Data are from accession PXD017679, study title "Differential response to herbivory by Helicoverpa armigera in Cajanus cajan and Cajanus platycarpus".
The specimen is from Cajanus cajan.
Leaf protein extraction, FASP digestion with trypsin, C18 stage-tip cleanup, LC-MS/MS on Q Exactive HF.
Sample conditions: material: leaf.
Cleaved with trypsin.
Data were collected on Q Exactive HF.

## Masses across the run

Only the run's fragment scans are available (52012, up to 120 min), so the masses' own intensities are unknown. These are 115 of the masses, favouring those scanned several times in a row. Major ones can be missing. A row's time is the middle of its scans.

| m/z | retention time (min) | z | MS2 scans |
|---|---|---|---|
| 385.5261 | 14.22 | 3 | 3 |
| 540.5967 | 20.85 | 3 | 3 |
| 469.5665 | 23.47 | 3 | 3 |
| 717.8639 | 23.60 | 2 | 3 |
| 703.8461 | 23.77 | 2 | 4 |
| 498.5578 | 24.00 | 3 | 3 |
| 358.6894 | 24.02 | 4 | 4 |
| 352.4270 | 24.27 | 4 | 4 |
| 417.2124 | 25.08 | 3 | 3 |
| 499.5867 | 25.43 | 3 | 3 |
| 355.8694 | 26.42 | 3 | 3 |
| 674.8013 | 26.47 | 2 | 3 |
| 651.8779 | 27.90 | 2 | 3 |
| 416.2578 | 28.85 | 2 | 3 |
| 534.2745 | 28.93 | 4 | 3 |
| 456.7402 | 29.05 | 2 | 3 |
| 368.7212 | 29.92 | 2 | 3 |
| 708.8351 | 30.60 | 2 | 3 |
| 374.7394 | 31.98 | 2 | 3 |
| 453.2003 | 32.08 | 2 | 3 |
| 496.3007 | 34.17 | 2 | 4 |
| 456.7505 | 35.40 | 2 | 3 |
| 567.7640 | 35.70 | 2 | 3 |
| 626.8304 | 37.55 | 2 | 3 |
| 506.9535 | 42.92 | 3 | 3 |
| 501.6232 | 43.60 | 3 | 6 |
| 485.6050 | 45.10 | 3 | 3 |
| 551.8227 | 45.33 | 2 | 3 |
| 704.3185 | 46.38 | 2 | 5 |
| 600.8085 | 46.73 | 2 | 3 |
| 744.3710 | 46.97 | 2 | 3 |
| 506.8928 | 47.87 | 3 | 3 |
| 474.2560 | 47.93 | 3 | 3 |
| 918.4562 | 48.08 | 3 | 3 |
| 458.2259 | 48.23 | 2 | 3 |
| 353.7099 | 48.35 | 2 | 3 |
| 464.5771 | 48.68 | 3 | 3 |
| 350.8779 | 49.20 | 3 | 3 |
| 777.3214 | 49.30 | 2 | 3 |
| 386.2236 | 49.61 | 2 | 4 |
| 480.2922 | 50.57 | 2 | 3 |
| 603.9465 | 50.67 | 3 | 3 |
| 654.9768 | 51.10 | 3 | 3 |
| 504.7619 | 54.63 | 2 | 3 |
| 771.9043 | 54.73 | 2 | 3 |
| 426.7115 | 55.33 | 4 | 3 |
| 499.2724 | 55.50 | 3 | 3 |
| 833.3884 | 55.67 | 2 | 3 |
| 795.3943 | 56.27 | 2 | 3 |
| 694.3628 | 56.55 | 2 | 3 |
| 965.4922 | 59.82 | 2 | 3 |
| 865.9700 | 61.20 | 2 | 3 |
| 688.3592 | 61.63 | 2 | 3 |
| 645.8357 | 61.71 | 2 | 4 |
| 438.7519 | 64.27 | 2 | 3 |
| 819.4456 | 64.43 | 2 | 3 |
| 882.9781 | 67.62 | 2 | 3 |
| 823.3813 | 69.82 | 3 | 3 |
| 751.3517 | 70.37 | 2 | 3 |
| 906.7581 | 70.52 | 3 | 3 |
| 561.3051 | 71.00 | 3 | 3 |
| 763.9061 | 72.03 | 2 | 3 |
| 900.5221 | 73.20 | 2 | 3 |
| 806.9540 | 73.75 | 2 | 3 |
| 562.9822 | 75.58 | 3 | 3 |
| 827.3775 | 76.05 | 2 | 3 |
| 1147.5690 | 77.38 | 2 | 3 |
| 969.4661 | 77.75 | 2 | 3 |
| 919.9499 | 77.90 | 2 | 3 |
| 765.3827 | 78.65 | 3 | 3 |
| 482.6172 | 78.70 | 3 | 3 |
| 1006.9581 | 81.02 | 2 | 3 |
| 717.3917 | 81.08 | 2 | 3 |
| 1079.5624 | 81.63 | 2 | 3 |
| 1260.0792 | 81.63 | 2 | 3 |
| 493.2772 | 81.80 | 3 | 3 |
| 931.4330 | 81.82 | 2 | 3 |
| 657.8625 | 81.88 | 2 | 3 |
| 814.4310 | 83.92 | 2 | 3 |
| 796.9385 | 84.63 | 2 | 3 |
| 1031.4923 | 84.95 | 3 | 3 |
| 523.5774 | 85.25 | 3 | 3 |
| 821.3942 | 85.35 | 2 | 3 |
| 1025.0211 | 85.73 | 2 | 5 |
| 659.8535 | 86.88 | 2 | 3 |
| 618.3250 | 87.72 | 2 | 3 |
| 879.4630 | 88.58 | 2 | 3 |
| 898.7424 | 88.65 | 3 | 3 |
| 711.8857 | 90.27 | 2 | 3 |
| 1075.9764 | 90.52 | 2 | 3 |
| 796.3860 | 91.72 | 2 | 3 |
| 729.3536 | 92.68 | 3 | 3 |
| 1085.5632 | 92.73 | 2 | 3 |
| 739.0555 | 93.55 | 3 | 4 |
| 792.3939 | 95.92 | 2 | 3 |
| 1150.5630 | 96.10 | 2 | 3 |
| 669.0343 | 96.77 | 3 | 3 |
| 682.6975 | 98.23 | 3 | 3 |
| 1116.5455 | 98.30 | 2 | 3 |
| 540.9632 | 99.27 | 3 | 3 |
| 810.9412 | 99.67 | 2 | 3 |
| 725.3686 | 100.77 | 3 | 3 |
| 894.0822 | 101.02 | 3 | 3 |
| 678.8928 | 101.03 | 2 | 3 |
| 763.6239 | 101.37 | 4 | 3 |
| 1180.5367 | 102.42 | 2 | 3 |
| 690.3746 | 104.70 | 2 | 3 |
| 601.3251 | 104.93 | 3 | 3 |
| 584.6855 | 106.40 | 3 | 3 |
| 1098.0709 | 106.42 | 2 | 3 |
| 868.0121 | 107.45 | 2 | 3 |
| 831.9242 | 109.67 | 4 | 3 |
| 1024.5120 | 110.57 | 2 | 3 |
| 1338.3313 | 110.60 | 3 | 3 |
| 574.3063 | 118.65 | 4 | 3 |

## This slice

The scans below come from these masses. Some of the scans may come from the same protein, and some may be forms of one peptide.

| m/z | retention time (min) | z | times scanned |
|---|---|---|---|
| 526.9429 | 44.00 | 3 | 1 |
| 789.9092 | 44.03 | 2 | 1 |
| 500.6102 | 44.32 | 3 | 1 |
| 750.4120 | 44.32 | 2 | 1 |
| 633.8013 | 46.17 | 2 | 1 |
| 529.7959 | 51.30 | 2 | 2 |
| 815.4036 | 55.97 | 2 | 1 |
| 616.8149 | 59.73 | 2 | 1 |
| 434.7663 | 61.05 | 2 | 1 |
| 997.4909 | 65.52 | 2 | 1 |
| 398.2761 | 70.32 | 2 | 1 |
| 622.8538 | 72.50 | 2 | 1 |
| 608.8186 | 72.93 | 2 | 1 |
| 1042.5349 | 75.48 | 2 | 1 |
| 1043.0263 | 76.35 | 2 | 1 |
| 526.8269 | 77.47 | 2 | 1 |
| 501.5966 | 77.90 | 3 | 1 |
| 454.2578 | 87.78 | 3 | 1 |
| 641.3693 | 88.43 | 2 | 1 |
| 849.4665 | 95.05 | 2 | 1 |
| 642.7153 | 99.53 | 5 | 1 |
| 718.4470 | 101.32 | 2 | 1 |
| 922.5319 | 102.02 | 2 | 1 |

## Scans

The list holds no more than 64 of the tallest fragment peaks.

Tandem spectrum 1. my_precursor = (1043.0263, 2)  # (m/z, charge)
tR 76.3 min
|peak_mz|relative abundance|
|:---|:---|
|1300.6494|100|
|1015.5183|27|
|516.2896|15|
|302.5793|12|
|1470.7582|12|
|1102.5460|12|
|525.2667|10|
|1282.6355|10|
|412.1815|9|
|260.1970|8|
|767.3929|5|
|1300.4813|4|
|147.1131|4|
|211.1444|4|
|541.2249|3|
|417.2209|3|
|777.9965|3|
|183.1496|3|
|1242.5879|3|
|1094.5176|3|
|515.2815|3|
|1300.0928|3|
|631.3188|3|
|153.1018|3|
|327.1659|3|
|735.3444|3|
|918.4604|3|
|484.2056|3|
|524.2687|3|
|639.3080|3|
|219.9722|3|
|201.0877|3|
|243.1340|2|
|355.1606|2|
Suggested sequence: LESN[+0.9840]GLGLPTSPSSLDVQNR, probability 0.90
Annotation: 183.1496 is LP-CO internal, 211.1444 is LP internal, 243.1340 is b2, 417.2209 is y3, 484.2056 is b5-H2O, 516.2896 is y4, 631.3188 is y5, 767.3929 is b8-H2O, 918.4604 is y8, 1015.5183 is y9, 1102.5460 is y10, 1282.6355 is y12-H2O, 1300.6494 is y12, 1470.7582 is y14

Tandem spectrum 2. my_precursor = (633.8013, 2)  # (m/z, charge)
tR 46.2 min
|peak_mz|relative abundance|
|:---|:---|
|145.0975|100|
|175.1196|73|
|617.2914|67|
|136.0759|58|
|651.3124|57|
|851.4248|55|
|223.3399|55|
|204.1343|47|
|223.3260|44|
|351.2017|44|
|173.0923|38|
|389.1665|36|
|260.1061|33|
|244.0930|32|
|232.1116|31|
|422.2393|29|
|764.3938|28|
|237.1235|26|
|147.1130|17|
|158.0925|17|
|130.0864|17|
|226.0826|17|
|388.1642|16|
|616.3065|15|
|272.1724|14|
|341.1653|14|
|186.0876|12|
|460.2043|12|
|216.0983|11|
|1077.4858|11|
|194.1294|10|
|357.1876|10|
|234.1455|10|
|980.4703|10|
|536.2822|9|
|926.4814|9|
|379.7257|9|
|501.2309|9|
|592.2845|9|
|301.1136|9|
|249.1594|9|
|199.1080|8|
Suggested sequence: TANESIDNAFGK, probability 0.99
Annotation: 130.0864 is y1-NH3, 145.0975 is a2, 147.1130 is y1, 158.0925 is AN-CO internal, 173.0923 is b2, 186.0876 is AN internal, 204.1343 is y2, 216.0983 is NE-CO internal, 226.0826 is NE-H2O internal, 244.0930 is NE internal, 301.1136 is DNA internal, 351.2017 is y3, 422.2393 is y4, 536.2822 is y5, 651.3124 is y6, 764.3938 is y7, 851.4248 is y8, 980.4703 is y9, 1077.4858 is y10-NH3

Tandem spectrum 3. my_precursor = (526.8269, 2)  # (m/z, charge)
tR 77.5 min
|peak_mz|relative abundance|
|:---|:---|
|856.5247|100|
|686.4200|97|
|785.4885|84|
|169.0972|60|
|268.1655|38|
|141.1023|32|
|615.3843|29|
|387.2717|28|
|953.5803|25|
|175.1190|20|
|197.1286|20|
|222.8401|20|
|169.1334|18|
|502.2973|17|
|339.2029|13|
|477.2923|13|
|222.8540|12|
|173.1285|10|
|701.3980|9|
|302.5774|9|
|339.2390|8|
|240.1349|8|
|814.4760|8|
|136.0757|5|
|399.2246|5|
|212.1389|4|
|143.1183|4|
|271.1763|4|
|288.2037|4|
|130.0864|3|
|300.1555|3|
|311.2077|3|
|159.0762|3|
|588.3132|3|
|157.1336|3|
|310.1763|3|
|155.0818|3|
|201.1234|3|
Suggested sequence: VPAVAIDVLR, probability 0.99
Annotation: 141.1023 is PA-CO internal, 169.0972 is PA internal, 169.1334 is a2, 175.1190 is y1, 197.1286 is b2, 268.1655 is b3, 271.1763 is y2-NH3, 288.2037 is y2, 300.1555 is AID internal, 339.2029 is PAVA internal, 387.2717 is y3, 399.2246 is VAID internal, 477.2923 is y9^2+, 502.2973 is y4, 615.3843 is y5, 686.4200 is y6, 785.4885 is y7, 856.5247 is y8, 953.5803 is y9

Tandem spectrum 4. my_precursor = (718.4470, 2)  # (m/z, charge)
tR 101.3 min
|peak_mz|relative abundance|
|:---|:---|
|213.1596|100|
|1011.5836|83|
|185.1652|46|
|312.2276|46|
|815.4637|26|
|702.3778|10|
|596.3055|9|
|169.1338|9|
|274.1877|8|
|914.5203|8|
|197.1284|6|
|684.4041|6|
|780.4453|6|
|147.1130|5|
Suggested sequence: VIVLPVIGNDLGVK, probability 0.99
Annotation: 147.1130 is y1, 169.1338 is PV-CO internal, 185.1652 is a2, 197.1284 is PV internal, 213.1596 is b2, 312.2276 is b3, 596.3055 is PVIGND internal, 702.3778 is y7, 815.4637 is y8, 1011.5836 is y10

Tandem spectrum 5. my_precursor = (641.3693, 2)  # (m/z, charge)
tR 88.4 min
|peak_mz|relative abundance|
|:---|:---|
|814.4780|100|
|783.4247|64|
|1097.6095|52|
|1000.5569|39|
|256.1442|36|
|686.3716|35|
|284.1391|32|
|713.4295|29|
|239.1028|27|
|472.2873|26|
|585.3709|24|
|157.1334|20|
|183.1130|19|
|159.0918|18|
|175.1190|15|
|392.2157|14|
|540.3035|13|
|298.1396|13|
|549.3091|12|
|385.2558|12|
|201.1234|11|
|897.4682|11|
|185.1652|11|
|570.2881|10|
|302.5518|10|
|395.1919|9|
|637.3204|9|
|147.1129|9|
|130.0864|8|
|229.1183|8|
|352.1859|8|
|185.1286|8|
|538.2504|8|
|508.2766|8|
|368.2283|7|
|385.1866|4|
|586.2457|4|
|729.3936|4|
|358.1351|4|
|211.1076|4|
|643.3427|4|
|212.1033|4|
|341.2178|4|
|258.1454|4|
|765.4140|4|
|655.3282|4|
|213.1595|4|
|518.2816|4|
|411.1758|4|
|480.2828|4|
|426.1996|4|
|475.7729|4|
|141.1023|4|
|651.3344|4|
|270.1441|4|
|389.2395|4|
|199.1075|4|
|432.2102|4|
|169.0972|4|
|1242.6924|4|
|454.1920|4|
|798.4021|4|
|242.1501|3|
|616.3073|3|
Suggested sequence: AIPWTQLSPIR, probability 0.99
Annotation: 157.1334 is a2, 159.0918 is imm W, 175.1190 is y1, 183.1130 is LS-H2O internal, 185.1286 is b2, 201.1234 is LS internal, 242.1501 is QL internal, 256.1442 is PW-CO internal, 284.1391 is PW internal, 368.2283 is y3-NH3, 385.1866 is PWT internal, 385.2558 is y3, 472.2873 is y4, 540.3035 is y9-H2O^2+, 549.3091 is y9^2+, 585.3709 is y5, 713.4295 is y6, 814.4780 is y7, 1000.5569 is y8, 1097.6095 is y9
Another precursor seems to contribute: VLQNDIDLLNPPAELEK (3+), giving 147.1129 is y1, 213.1595 is b2, 341.2178 is b3, 389.2395 is y3, 518.2816 is y4, 570.2881 is b5, 686.3716 is y6, 783.4247 is y7, 798.4021 is b7, 897.4682 is y8

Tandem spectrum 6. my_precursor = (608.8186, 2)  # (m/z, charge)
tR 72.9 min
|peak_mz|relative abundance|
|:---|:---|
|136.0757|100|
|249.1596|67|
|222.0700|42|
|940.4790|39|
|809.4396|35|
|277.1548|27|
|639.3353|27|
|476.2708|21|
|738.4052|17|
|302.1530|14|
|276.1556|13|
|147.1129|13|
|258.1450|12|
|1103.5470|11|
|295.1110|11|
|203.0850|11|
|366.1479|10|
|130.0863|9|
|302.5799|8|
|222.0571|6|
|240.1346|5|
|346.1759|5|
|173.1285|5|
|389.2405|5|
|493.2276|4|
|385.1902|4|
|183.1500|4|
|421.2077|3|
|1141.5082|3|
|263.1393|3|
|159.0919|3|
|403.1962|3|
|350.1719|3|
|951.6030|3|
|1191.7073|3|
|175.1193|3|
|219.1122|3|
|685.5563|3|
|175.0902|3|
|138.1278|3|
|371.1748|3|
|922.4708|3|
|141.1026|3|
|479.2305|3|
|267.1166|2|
Suggested sequence: IYMAVYSLEK, probability 0.99
Annotation: 130.0863 is y1-NH3, 136.0757 is imm Y, 147.1129 is y1, 175.0902 is MA-CO internal, 203.0850 is MA internal, 249.1596 is a2, 258.1450 is y2-H2O, 263.1393 is VY internal, 267.1166 is YM-CO internal, 276.1556 is y2, 277.1548 is b2, 295.1110 is YM internal, 302.1530 is MAV internal, 350.1719 is VYS internal, 366.1479 is YMA internal, 389.2405 is y3, 421.2077 is AVYS internal, 476.2708 is y4, 479.2305 is b4, 493.2276 is YSLE internal, 639.3353 is y5, 738.4052 is y6, 809.4396 is y7, 922.4708 is y8-H2O, 940.4790 is y8, 1103.5470 is y9

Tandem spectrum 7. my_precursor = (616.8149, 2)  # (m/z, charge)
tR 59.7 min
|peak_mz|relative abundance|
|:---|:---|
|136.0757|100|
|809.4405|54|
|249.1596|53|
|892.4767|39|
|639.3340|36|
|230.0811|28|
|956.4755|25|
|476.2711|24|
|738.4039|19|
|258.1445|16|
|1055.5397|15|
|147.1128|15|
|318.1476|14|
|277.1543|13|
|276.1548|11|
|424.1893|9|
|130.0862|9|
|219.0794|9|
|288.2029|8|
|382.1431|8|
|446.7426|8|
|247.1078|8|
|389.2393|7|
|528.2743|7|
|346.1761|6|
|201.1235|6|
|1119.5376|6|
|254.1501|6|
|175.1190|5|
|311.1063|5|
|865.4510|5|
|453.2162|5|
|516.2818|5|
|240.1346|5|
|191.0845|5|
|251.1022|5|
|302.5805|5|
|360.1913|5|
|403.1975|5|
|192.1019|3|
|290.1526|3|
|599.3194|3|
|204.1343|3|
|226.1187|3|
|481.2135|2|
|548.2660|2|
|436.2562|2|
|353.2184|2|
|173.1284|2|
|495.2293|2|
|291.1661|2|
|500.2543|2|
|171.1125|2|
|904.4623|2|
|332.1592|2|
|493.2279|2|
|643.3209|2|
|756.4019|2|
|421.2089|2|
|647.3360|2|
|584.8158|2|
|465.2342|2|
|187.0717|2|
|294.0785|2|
Relative to scan 6, this peptide measures about 15.99 Da heavier. Shared peaks include that scan's b2, y1, y2, y3, y4, y5, y6 and y7. Shifted by that mass: scan 6's b4 to 495.2293, y8 to 956.4755, y9 to 1119.5376.
Suggested sequence: IYM[+15.9949]AVYSLEK, probability 0.99
Annotation: 130.0862 is y1-NH3, 136.0757 is imm Y, 147.1128 is y1, 171.1125 is AV internal, 173.1284 is SL-CO internal, 191.0845 is M[+15.9949]A-CO internal, 201.1235 is SL internal, 219.0794 is M[+15.9949]A internal, 249.1596 is a2, 251.1022 is YS internal, 258.1445 is y2-H2O, 276.1548 is y2, 277.1543 is b2, 311.1063 is YM[+15.9949] internal, 318.1476 is M[+15.9949]AV internal, 360.1913 is b3-CH4SO, 382.1431 is YM[+15.9949]A internal, 389.2393 is y3, 421.2089 is AVYS internal, 424.1893 is b3, 476.2711 is y4, 481.2135 is YM[+15.9949]AV internal, 493.2279 is YSLE internal, 495.2293 is b4, 584.8158 is p-CH4SO^2+, 639.3340 is y5, 738.4039 is y6, 809.4405 is y7, 892.4767 is y8-CH4SO, 956.4755 is y8, 1055.5397 is y9-CH4SO, 1119.5376 is y9

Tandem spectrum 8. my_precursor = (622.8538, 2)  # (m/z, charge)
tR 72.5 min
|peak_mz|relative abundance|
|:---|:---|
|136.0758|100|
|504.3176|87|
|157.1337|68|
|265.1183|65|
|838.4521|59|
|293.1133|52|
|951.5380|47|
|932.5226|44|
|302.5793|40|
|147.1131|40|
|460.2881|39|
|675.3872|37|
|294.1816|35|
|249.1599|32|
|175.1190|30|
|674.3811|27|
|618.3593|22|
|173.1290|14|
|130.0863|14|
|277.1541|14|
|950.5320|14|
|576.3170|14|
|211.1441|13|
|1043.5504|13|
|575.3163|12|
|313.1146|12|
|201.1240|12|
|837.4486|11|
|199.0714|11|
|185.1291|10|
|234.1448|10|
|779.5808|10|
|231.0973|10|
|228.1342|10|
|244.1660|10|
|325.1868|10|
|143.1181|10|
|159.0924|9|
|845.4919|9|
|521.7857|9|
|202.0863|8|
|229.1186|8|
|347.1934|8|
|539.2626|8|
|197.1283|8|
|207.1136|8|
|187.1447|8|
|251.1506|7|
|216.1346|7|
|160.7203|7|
Suggested sequence: AIQSNLNPLFK, probability 0.99
Annotation: 130.0863 is y1-NH3, 147.1131 is y1, 157.1337 is a2, 185.1291 is b2, 211.1441 is PL internal, 228.1342 is NL internal, 277.1541 is y2-NH3, 294.1816 is y2, 325.1868 is LNP internal, 504.3176 is y4, 521.7857 is y9-H2O^2+, 618.3593 is y5, 838.4521 is b8, 845.4919 is y7, 932.5226 is y8, 951.5380 is b9, 1043.5504 is y9-NH3

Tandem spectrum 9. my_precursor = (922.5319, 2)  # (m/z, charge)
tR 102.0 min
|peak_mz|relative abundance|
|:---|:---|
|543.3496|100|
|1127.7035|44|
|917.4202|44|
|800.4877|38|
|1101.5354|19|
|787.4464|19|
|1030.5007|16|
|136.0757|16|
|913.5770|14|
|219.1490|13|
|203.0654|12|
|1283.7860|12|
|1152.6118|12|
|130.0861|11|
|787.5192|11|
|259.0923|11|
Suggested sequence: FVQDAGVTILGTVPSLVK, probability 0.90
Annotation: 130.0861 is y1-NH3, 219.1490 is a2, 543.3496 is y5, 800.4877 is y8, 913.5770 is y9, 1127.7035 is y11, 1283.7860 is y13

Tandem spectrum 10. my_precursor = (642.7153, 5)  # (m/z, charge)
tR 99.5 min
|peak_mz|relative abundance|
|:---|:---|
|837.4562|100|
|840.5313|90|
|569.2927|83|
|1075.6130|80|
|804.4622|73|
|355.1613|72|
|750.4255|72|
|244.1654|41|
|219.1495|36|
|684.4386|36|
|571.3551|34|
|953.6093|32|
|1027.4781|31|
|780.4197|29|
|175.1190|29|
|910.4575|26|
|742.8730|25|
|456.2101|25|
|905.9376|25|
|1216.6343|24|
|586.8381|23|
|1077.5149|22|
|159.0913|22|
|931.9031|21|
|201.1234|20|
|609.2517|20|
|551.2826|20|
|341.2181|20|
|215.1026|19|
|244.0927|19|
Suggested sequence: TPAADIVGNAFVDQYYHMLHESPELVHR, probability 0.90
Annotation: 175.1190 is y1, 355.1613 is PAAD internal, 456.2101 is b5, 551.2826 is b6-H2O, 569.2927 is b6, 742.8730 is y12^2+, 750.4255 is y6, 837.4562 is y7, 905.9376 is y14^2+, 910.4575 is b10, 1027.4781 is y16^2+, 1216.6343 is y10
Another precursor seems to contribute: VTMLGVIPSIVR (2+), giving 201.1234 is b2, 571.3551 is y5, 684.4386 is y6, 840.5313 is y8, 953.6093 is y9

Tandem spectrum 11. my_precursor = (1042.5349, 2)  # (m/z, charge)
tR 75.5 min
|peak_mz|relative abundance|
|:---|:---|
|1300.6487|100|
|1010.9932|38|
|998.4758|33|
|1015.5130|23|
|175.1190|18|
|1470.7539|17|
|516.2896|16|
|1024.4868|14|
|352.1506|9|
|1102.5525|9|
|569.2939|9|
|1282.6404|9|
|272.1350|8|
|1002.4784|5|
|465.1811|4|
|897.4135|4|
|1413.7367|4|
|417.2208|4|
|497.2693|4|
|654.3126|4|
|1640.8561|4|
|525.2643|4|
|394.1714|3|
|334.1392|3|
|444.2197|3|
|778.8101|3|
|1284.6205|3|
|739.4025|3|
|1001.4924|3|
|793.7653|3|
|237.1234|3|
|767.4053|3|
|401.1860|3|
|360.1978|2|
Relative to scan 1, this peptide measures about 0.98 Da lighter. Shared peaks include scan 1's y3, y4, y9, y10, y12 and y14.
Suggested sequence: LESNGLGLPTSPSSLDVQNR, probability 0.90
Annotation: 175.1190 is y1, 272.1350 is y2-NH3, 417.2208 is y3, 516.2896 is y4, 654.3126 is b7-NH3, 1015.5130 is y9, 1102.5525 is y10, 1282.6404 is y12-H2O, 1300.6487 is y12, 1413.7367 is y13, 1470.7539 is y14, 1640.8561 is y16

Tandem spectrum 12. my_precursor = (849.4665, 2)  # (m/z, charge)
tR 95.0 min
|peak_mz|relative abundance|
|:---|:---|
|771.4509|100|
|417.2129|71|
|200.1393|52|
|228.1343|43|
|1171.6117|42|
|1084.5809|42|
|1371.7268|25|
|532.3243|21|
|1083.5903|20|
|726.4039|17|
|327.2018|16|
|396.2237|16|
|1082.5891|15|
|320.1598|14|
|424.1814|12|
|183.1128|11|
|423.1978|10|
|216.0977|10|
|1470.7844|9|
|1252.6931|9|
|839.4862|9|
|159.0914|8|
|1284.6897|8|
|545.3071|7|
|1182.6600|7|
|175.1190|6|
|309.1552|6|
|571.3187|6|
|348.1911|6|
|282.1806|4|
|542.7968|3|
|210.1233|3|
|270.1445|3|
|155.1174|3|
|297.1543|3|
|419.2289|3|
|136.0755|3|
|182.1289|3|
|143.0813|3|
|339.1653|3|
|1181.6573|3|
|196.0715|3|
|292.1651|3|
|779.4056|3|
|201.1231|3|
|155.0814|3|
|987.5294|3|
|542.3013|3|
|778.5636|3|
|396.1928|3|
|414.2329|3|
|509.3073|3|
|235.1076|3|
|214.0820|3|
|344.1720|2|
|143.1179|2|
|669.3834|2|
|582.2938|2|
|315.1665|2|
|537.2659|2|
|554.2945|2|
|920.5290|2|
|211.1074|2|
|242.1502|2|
Suggested sequence: NIVSLSPTDPSLIWR, probability 0.99
Annotation: 159.0914 is imm W, 175.1190 is y1, 183.1128 is SL-H2O internal, 200.1393 is a2, 201.1231 is SL internal, 210.1233 is b2-H2O, 211.1074 is b2-NH3, 228.1343 is b2, 327.2018 is b3, 344.1720 is y2-NH3, 396.2237 is b4-H2O, 414.2329 is b4, 509.3073 is b5-H2O, 542.7968 is y9^2+, 771.4509 is y6, 987.5294 is y8, 1084.5809 is y9, 1171.6117 is y10, 1284.6897 is y11, 1371.7268 is y12, 1470.7844 is y13

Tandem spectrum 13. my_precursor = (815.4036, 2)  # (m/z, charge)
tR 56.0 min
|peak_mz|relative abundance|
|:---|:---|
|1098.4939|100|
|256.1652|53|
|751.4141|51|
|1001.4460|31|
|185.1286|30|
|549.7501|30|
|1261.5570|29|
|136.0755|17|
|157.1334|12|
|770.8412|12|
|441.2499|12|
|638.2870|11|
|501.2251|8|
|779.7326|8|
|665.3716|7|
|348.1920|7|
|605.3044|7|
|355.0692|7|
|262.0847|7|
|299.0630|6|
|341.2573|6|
Suggested sequence: ALAIYPPHEGGYEGR, probability 0.90
Annotation: 136.0755 is imm Y, 157.1334 is a2, 185.1286 is b2, 256.1652 is b3, 348.1920 is AIY internal, 501.2251 is y9^2+, 549.7501 is y10^2+, 638.2870 is y6, 1001.4460 is y9, 1098.4939 is y10, 1261.5570 is y11

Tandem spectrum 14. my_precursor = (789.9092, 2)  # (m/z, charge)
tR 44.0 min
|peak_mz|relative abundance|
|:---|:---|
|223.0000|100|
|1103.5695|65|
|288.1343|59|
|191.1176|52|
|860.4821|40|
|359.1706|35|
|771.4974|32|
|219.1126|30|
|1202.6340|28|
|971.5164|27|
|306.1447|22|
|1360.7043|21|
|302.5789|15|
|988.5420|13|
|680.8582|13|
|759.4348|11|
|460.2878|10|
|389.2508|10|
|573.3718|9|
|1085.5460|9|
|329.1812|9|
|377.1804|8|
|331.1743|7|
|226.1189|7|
Suggested sequence: AFSAVDQTGELANKK, probability 0.99
Annotation: 191.1176 is a2, 219.1126 is b2, 288.1343 is b3-H2O, 306.1447 is b3, 359.1706 is b4-H2O, 377.1804 is b4, 389.2508 is y3, 460.2878 is y4, 573.3718 is y5, 680.8582 is y13^2+, 759.4348 is y7, 860.4821 is y8, 971.5164 is y9-NH3, 988.5420 is y9, 1103.5695 is y10, 1202.6340 is y11, 1360.7043 is y13

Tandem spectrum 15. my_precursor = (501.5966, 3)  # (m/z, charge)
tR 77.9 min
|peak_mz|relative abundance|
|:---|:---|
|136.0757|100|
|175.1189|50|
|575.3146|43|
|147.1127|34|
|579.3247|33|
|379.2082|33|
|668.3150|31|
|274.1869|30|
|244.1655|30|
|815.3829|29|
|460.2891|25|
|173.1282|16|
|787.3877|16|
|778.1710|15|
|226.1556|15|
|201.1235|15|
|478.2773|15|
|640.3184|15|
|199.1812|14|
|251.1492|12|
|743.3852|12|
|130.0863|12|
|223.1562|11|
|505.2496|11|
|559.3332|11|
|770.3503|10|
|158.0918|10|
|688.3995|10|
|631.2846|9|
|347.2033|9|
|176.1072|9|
Suggested sequence: RQGYYFLDLTAR, probability 0.99
Annotation: 136.0757 is imm Y, 158.0918 is y1-NH3, 175.1189 is y1, 347.2033 is y3, 460.2891 is y4, 505.2496 is b4, 575.3146 is y5, 640.3184 is a5, 668.3150 is b5, 688.3995 is y6, 787.3877 is a6, 815.3829 is b6

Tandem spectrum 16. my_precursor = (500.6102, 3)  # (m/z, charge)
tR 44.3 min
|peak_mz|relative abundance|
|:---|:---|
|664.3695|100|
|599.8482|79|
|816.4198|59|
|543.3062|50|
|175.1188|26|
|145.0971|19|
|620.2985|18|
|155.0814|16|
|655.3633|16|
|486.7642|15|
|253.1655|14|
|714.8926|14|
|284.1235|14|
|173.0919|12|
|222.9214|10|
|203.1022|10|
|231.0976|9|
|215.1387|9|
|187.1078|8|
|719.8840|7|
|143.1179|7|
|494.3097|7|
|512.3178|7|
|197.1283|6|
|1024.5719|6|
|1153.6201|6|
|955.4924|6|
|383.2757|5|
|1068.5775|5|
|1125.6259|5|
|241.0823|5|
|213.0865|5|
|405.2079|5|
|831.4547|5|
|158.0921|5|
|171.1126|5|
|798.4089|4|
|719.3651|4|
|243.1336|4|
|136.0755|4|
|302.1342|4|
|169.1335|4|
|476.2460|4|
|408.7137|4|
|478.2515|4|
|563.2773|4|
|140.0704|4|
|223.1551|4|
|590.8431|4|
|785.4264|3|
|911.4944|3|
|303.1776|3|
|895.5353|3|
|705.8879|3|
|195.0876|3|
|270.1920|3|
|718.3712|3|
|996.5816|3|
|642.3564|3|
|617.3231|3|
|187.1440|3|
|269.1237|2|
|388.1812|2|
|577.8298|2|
Suggested sequence: ATEILRPVGSATER, probability 0.99
Annotation: 145.0971 is a2, 155.0814 is b2-H2O, 158.0921 is y1-NH3, 169.1335 is PV-CO internal, 173.0919 is b2, 175.1188 is y1, 197.1283 is PV internal, 203.1022 is TE-CO internal, 213.0865 is TE-H2O internal, 215.1387 is EI-CO internal, 231.0976 is TE internal, 243.1336 is EI internal, 270.1920 is LR internal, 284.1235 is b3-H2O, 302.1342 is b3, 383.2757 is ILR internal, 388.1812 is y3-NH3, 405.2079 is y3, 408.7137 is y8^2+, 476.2460 is y4, 478.2515 is y9-NH3^2+, 486.7642 is y9^2+, 512.3178 is EILR internal, 543.3062 is y10^2+, 563.2773 is y5, 590.8431 is y11-H2O^2+, 599.8482 is y11^2+, 620.2985 is y6, 655.3633 is y12-H2O^2+, 664.3695 is y12^2+, 705.8879 is y13-H2O^2+, 714.8926 is y13^2+, 719.3651 is y7, 798.4089 is y8-H2O, 816.4198 is y8, 955.4924 is y9-NH3, 996.5816 is a10, 1024.5719 is b10, 1068.5775 is y10-NH3

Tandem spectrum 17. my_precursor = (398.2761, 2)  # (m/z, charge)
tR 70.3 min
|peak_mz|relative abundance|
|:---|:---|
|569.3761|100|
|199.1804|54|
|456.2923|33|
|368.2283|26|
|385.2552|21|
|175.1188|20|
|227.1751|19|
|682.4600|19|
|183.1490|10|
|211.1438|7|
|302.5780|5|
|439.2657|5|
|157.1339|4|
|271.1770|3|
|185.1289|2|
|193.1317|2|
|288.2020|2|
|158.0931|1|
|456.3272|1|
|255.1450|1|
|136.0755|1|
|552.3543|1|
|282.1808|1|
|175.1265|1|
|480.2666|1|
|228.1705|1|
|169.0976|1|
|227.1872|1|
Suggested sequence: LLLAPIR, probability 0.99
Annotation: 157.1339 is LA-CO internal, 158.0931 is y1-NH3, 169.0976 is AP internal, 175.1188 is y1, 183.1490 is PI-CO internal, 185.1289 is LA internal, 199.1804 is a2, 211.1438 is PI internal, 227.1751 is b2, 271.1770 is y2-NH3, 282.1808 is LAP internal, 288.2020 is y2, 368.2283 is y3-NH3, 385.2552 is y3, 439.2657 is y4-NH3, 456.2923 is y4, 552.3543 is y5-NH3, 569.3761 is y5, 682.4600 is y6

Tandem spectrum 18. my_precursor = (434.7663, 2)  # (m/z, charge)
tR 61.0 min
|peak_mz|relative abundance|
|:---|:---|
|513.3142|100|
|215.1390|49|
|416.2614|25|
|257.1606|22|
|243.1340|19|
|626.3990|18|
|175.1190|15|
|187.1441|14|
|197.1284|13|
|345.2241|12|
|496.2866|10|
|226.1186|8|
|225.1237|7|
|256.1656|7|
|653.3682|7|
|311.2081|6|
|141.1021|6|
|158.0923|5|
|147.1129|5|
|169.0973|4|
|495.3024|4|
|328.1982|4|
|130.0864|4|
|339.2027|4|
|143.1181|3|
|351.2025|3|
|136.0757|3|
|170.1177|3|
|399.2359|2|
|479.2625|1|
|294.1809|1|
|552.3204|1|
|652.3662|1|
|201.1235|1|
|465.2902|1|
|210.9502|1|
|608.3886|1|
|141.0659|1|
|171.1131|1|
Suggested sequence: ELLPAGIR, probability 0.90
Annotation: 141.1021 is PA-CO internal, 143.1181 is GI-CO internal, 158.0923 is y1-NH3, 169.0973 is PA internal, 171.1131 is GI internal, 175.1190 is y1, 215.1390 is a2, 225.1237 is b2-H2O, 226.1186 is PAG internal, 243.1340 is b2, 257.1606 is y5^2+, 328.1982 is y3-NH3, 339.2027 is LPAG internal, 345.2241 is y3, 399.2359 is y4-NH3, 416.2614 is y4, 496.2866 is y5-NH3, 513.3142 is y5, 626.3990 is y6

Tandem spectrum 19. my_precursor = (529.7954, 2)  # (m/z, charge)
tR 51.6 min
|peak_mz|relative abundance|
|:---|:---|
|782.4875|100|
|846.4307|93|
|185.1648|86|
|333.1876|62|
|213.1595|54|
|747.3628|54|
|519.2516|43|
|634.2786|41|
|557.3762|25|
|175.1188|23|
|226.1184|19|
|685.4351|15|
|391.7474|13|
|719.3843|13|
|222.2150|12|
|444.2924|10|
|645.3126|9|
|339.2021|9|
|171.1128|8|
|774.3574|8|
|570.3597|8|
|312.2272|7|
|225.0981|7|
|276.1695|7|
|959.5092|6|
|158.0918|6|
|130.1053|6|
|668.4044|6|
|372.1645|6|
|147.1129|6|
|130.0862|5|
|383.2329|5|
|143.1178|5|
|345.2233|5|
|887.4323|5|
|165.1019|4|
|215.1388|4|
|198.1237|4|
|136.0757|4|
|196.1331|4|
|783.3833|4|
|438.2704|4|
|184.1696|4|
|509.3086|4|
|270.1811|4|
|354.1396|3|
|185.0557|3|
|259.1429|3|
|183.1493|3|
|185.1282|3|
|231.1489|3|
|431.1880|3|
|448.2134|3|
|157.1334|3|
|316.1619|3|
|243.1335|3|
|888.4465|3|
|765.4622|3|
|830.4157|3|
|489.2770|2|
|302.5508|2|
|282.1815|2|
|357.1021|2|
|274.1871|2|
Suggested sequence: VIVLDADGTR, probability 0.99
Annotation: 158.0918 is y1-NH3, 175.1188 is y1, 185.1648 is a2, 213.1595 is b2, 259.1429 is y2-NH3, 276.1695 is y2, 312.2272 is b3, 316.1619 is y3-NH3, 333.1876 is y3, 431.1880 is y4-NH3, 448.2134 is y4, 519.2516 is y5, 634.2786 is y6, 747.3628 is y7, 846.4307 is y8, 959.5092 is y9

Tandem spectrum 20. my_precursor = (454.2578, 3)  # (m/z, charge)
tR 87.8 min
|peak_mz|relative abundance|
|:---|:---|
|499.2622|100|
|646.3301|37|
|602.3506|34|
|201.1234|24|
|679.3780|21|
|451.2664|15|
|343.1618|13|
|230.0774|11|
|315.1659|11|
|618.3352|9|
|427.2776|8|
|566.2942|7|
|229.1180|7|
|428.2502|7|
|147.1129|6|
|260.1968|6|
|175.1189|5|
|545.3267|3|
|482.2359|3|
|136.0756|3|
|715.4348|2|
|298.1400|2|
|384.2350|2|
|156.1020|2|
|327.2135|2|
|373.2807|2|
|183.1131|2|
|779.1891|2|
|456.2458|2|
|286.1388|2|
Suggested sequence: RGLGDFIGGDLLK, probability 0.99
Annotation: 147.1129 is y1, 201.1234 is DL-CO internal, 229.1180 is DL internal, 230.0774 is GGD internal, 260.1968 is y2, 286.1388 is LGD internal, 327.2135 is b3, 343.1618 is GLGD internal, 373.2807 is y3, 384.2350 is b4, 482.2359 is b5-NH3, 499.2622 is b5, 545.3267 is y5, 602.3506 is y6, 618.3352 is a6, 646.3301 is b6, 715.4348 is y7

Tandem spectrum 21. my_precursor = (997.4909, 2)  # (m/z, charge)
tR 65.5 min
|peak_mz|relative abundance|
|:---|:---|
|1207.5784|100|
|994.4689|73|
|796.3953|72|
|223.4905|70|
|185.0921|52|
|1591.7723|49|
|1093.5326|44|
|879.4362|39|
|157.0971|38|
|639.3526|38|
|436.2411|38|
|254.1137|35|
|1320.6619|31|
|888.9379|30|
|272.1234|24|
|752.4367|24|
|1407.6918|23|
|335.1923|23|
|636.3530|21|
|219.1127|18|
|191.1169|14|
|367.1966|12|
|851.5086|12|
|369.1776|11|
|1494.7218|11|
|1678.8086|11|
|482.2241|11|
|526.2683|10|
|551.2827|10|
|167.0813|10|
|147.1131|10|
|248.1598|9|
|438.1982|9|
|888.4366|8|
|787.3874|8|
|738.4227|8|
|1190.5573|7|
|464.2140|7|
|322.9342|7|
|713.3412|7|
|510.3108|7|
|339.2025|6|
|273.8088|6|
Suggested sequence: FAPSPSSINVDNESLTSTK, probability 0.99
Annotation: 147.1131 is y1, 157.0971 is PS-CO internal, 167.0813 is PS-H2O internal, 185.0921 is PS internal, 191.1169 is a2, 219.1127 is b2, 248.1598 is y2, 254.1137 is SPS-H2O internal, 272.1234 is SPS internal, 335.1923 is y3, 369.1776 is PSPS internal, 436.2411 is y4, 636.3530 is y6, 787.3874 is b8, 796.3953 is y15^2+, 879.4362 is y8, 888.4366 is y17^2+, 994.4689 is y9, 1093.5326 is y10, 1190.5573 is y11-NH3, 1207.5784 is y11, 1320.6619 is y12, 1407.6918 is y13, 1494.7218 is y14, 1591.7723 is y15, 1678.8086 is y16

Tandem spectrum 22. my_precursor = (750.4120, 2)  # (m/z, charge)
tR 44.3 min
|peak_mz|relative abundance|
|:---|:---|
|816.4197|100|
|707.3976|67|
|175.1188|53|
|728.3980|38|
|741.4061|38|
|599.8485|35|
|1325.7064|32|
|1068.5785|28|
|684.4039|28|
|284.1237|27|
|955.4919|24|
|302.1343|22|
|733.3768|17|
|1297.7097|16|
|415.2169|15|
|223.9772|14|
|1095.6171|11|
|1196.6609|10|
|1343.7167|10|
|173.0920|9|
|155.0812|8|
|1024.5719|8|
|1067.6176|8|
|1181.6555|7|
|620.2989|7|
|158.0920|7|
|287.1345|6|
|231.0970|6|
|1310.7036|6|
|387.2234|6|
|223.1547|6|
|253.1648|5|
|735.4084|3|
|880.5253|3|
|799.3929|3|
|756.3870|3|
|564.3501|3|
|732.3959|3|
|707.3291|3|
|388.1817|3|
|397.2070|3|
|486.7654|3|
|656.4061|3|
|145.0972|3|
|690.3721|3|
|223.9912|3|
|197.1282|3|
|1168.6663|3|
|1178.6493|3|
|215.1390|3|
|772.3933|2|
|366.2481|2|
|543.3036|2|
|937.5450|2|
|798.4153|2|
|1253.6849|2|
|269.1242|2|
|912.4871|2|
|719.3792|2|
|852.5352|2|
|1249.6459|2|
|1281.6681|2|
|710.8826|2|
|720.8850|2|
Same neutral mass as scan 16, at another charge and at about the same time. Shared peaks include scan 16's b3, b10, y1, y6, y8, y9^2+, y10^2+ and y11^2+.
Suggested sequence: ATEILRPVGSATER, probability 0.99
Annotation: 145.0972 is a2, 155.0812 is b2-H2O, 158.0920 is y1-NH3, 173.0920 is b2, 175.1188 is y1, 197.1282 is PV internal, 231.0970 is TE internal, 284.1237 is b3-H2O, 287.1345 is y2-NH3, 302.1343 is b3, 387.2234 is a4, 388.1817 is y3-NH3, 397.2070 is b4-H2O, 415.2169 is b4, 486.7654 is y9^2+, 543.3036 is y10^2+, 599.8485 is y11^2+, 620.2989 is y6, 656.4061 is a6, 684.4039 is b6, 741.4061 is p-H2O^2+, 798.4153 is y8-H2O, 799.3929 is y8-NH3, 816.4197 is y8, 852.5352 is a8, 880.5253 is b8, 937.5450 is b9, 955.4919 is y9-NH3, 1024.5719 is b10, 1067.6176 is a11, 1068.5785 is y10-NH3, 1095.6171 is b11, 1168.6663 is a12, 1178.6493 is b12-H2O, 1181.6555 is y11-NH3, 1196.6609 is b12, 1297.7097 is a13, 1310.7036 is y12-NH3, 1325.7064 is b13

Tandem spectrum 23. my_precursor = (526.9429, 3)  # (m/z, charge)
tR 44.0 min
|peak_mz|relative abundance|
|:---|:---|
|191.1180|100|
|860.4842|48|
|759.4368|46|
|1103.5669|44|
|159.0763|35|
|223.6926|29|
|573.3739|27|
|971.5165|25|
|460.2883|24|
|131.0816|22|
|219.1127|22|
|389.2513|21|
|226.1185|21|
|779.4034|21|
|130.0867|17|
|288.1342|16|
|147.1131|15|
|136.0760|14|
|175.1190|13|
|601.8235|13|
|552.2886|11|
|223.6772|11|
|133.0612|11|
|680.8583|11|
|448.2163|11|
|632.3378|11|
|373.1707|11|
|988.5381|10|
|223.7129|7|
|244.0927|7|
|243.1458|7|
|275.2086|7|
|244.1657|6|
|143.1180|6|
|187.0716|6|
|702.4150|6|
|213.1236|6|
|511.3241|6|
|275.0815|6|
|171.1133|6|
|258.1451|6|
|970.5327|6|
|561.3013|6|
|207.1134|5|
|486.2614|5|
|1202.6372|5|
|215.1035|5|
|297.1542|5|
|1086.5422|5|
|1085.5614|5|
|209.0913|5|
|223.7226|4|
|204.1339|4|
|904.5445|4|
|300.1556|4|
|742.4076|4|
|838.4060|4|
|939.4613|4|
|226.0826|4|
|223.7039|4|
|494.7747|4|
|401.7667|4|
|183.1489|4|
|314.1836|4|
The same neutral mass as scan 14, at another charge and at about the same time. Recurring here: scan 14's y4, y5, y7, y8, y9, y10, y11 and y13^2+.
Suggested sequence: AFSAVDQTGELANKK, probability 0.99
Annotation: 130.0867 is y1-NH3, 131.0816 is SA-CO internal, 143.1180 is AV-CO internal, 147.1131 is y1, 159.0763 is SA internal, 171.1133 is AV internal, 187.0716 is GE internal, 191.1180 is a2, 215.1035 is VD internal, 219.1127 is b2, 243.1458 is NK internal, 244.0927 is DQ internal, 258.1451 is SAV internal, 275.2086 is y2, 288.1342 is b3-H2O, 300.1556 is GEL internal, 314.1836 is ANK internal, 373.1707 is SAVD internal, 389.2513 is y3, 460.2883 is y4, 486.2614 is y9-NH3^2+, 494.7747 is y9^2+, 552.2886 is y10^2+, 573.3739 is y5, 601.8235 is y11^2+, 680.8583 is y13^2+, 702.4150 is y6, 742.4076 is y7-NH3, 759.4368 is y7, 860.4842 is y8, 970.5327 is y9-H2O, 971.5165 is y9-NH3, 988.5381 is y9, 1085.5614 is y10-H2O, 1086.5422 is y10-NH3, 1103.5669 is y10, 1202.6372 is y11

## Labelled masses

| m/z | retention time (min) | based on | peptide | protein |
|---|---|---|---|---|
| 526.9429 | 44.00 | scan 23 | AFSAVDQTGELANKK | Rhodanese domain-containing protein (A0A151SQJ9) |
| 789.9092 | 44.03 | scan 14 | AFSAVDQTGELANKK | Rhodanese domain-containing protein (A0A151SQJ9) |
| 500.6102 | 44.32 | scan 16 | ATEILRPVGSATER | Rhodanese domain-containing protein (A0A151SQJ9) |
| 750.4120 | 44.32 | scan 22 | ATEILRPVGSATER | Rhodanese domain-containing protein (A0A151SQJ9) |
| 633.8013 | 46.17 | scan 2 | TANESIDNAFGK | Rhodanese domain-containing protein (A0A151SQJ9) |
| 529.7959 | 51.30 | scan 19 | VIVLDADGTR | Rhodanese domain-containing protein (A0A151SQJ9) |
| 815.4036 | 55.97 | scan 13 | ALAIYPPHEGGYEGR | NAD(P)H-quinone oxidoreductase subunit N (A0A151QWK6) |
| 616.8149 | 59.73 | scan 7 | IYM[+15.9949]AVYSLEK | Rhodanese domain-containing protein (A0A151SQJ9) |
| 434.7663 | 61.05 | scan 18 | ELLPAGIR | Rhodanese domain-containing protein (A0A151SQJ9) |
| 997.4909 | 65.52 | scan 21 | FAPSPSSINVDNESLTSTK | Rhodanese domain-containing protein (A0A151SQJ9) |
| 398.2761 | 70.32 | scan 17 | LLLAPIR | Rhodanese domain-containing protein (A0A151SQJ9) |
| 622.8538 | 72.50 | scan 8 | AIQSNLNPLFK | Acetyl-coenzyme A synthetase (A0A151TKT2) |
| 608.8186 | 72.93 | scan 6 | IYMAVYSLEK | Rhodanese domain-containing protein (A0A151SQJ9) |
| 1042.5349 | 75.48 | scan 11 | LESNGLGLPTSPSSLDVQNR | Rhodanese domain-containing protein (A0A151SQJ9) |
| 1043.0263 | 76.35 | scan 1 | LESN[+0.9840]GLGLPTSPSSLDVQNR | Rhodanese domain-containing protein (A0A151SQJ9) |
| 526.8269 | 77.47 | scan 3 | VPAVAIDVLR | Rhodanese domain-containing protein (A0A151SQJ9) |
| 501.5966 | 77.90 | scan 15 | RQGYYFLDLTAR | NAD(P)H-quinone oxidoreductase subunit N (A0A151QWK6) |
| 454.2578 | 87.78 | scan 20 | RGLGDFIGGDLLK | NAD(P)H-quinone oxidoreductase subunit N (A0A151QWK6) |
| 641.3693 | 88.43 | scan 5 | AIPWTQLSPIR | Acetyl-coenzyme A synthetase (A0A151TKT2) |
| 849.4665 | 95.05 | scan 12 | NIVSLSPTDPSLIWR | Acetyl-coenzyme A synthetase (A0A151TKT2) |
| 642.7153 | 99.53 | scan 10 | TPAADIVGNAFVDQYYHMLHESPELVHR | G3BP-like protein (A0A151SNL5) |
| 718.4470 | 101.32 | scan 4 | VIVLPVIGNDLGVK | Acetyl-coenzyme A synthetase (A0A151TKT2) |
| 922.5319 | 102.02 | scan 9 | FVQDAGVTILGTVPSLVK | Acetyl-coenzyme A synthetase (A0A151TKT2) |

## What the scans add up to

- Scans 1, 2, 3, 6, 7, 11, 14, 16, 17, 18, 19, 21, 22 and 23: 10 peptides of Rhodanese domain-containing protein (KK1_003271, A0A151SQJ9). These scans cover residues 136-154, 196-222, 237-246, 272-279, 289-312, 434-443, 580-586 and 599-618 of its 651 residues.
- Scans 4, 5, 8, 9 and 12: 5 peptides of Acetyl-coenzyme A synthetase (KK1_023998, A0A151TKT2). These scans cover residues 33-47, 305-318, 367-377, 434-451 and 674-684 of its 721 residues.
- Scans 13, 15 and 20: 3 peptides of NAD(P)H-quinone oxidoreductase subunit N (KK1_044396, A0A151QWK6). These scans cover residues 64-76, 91-105 and 112-123 of its 228 residues.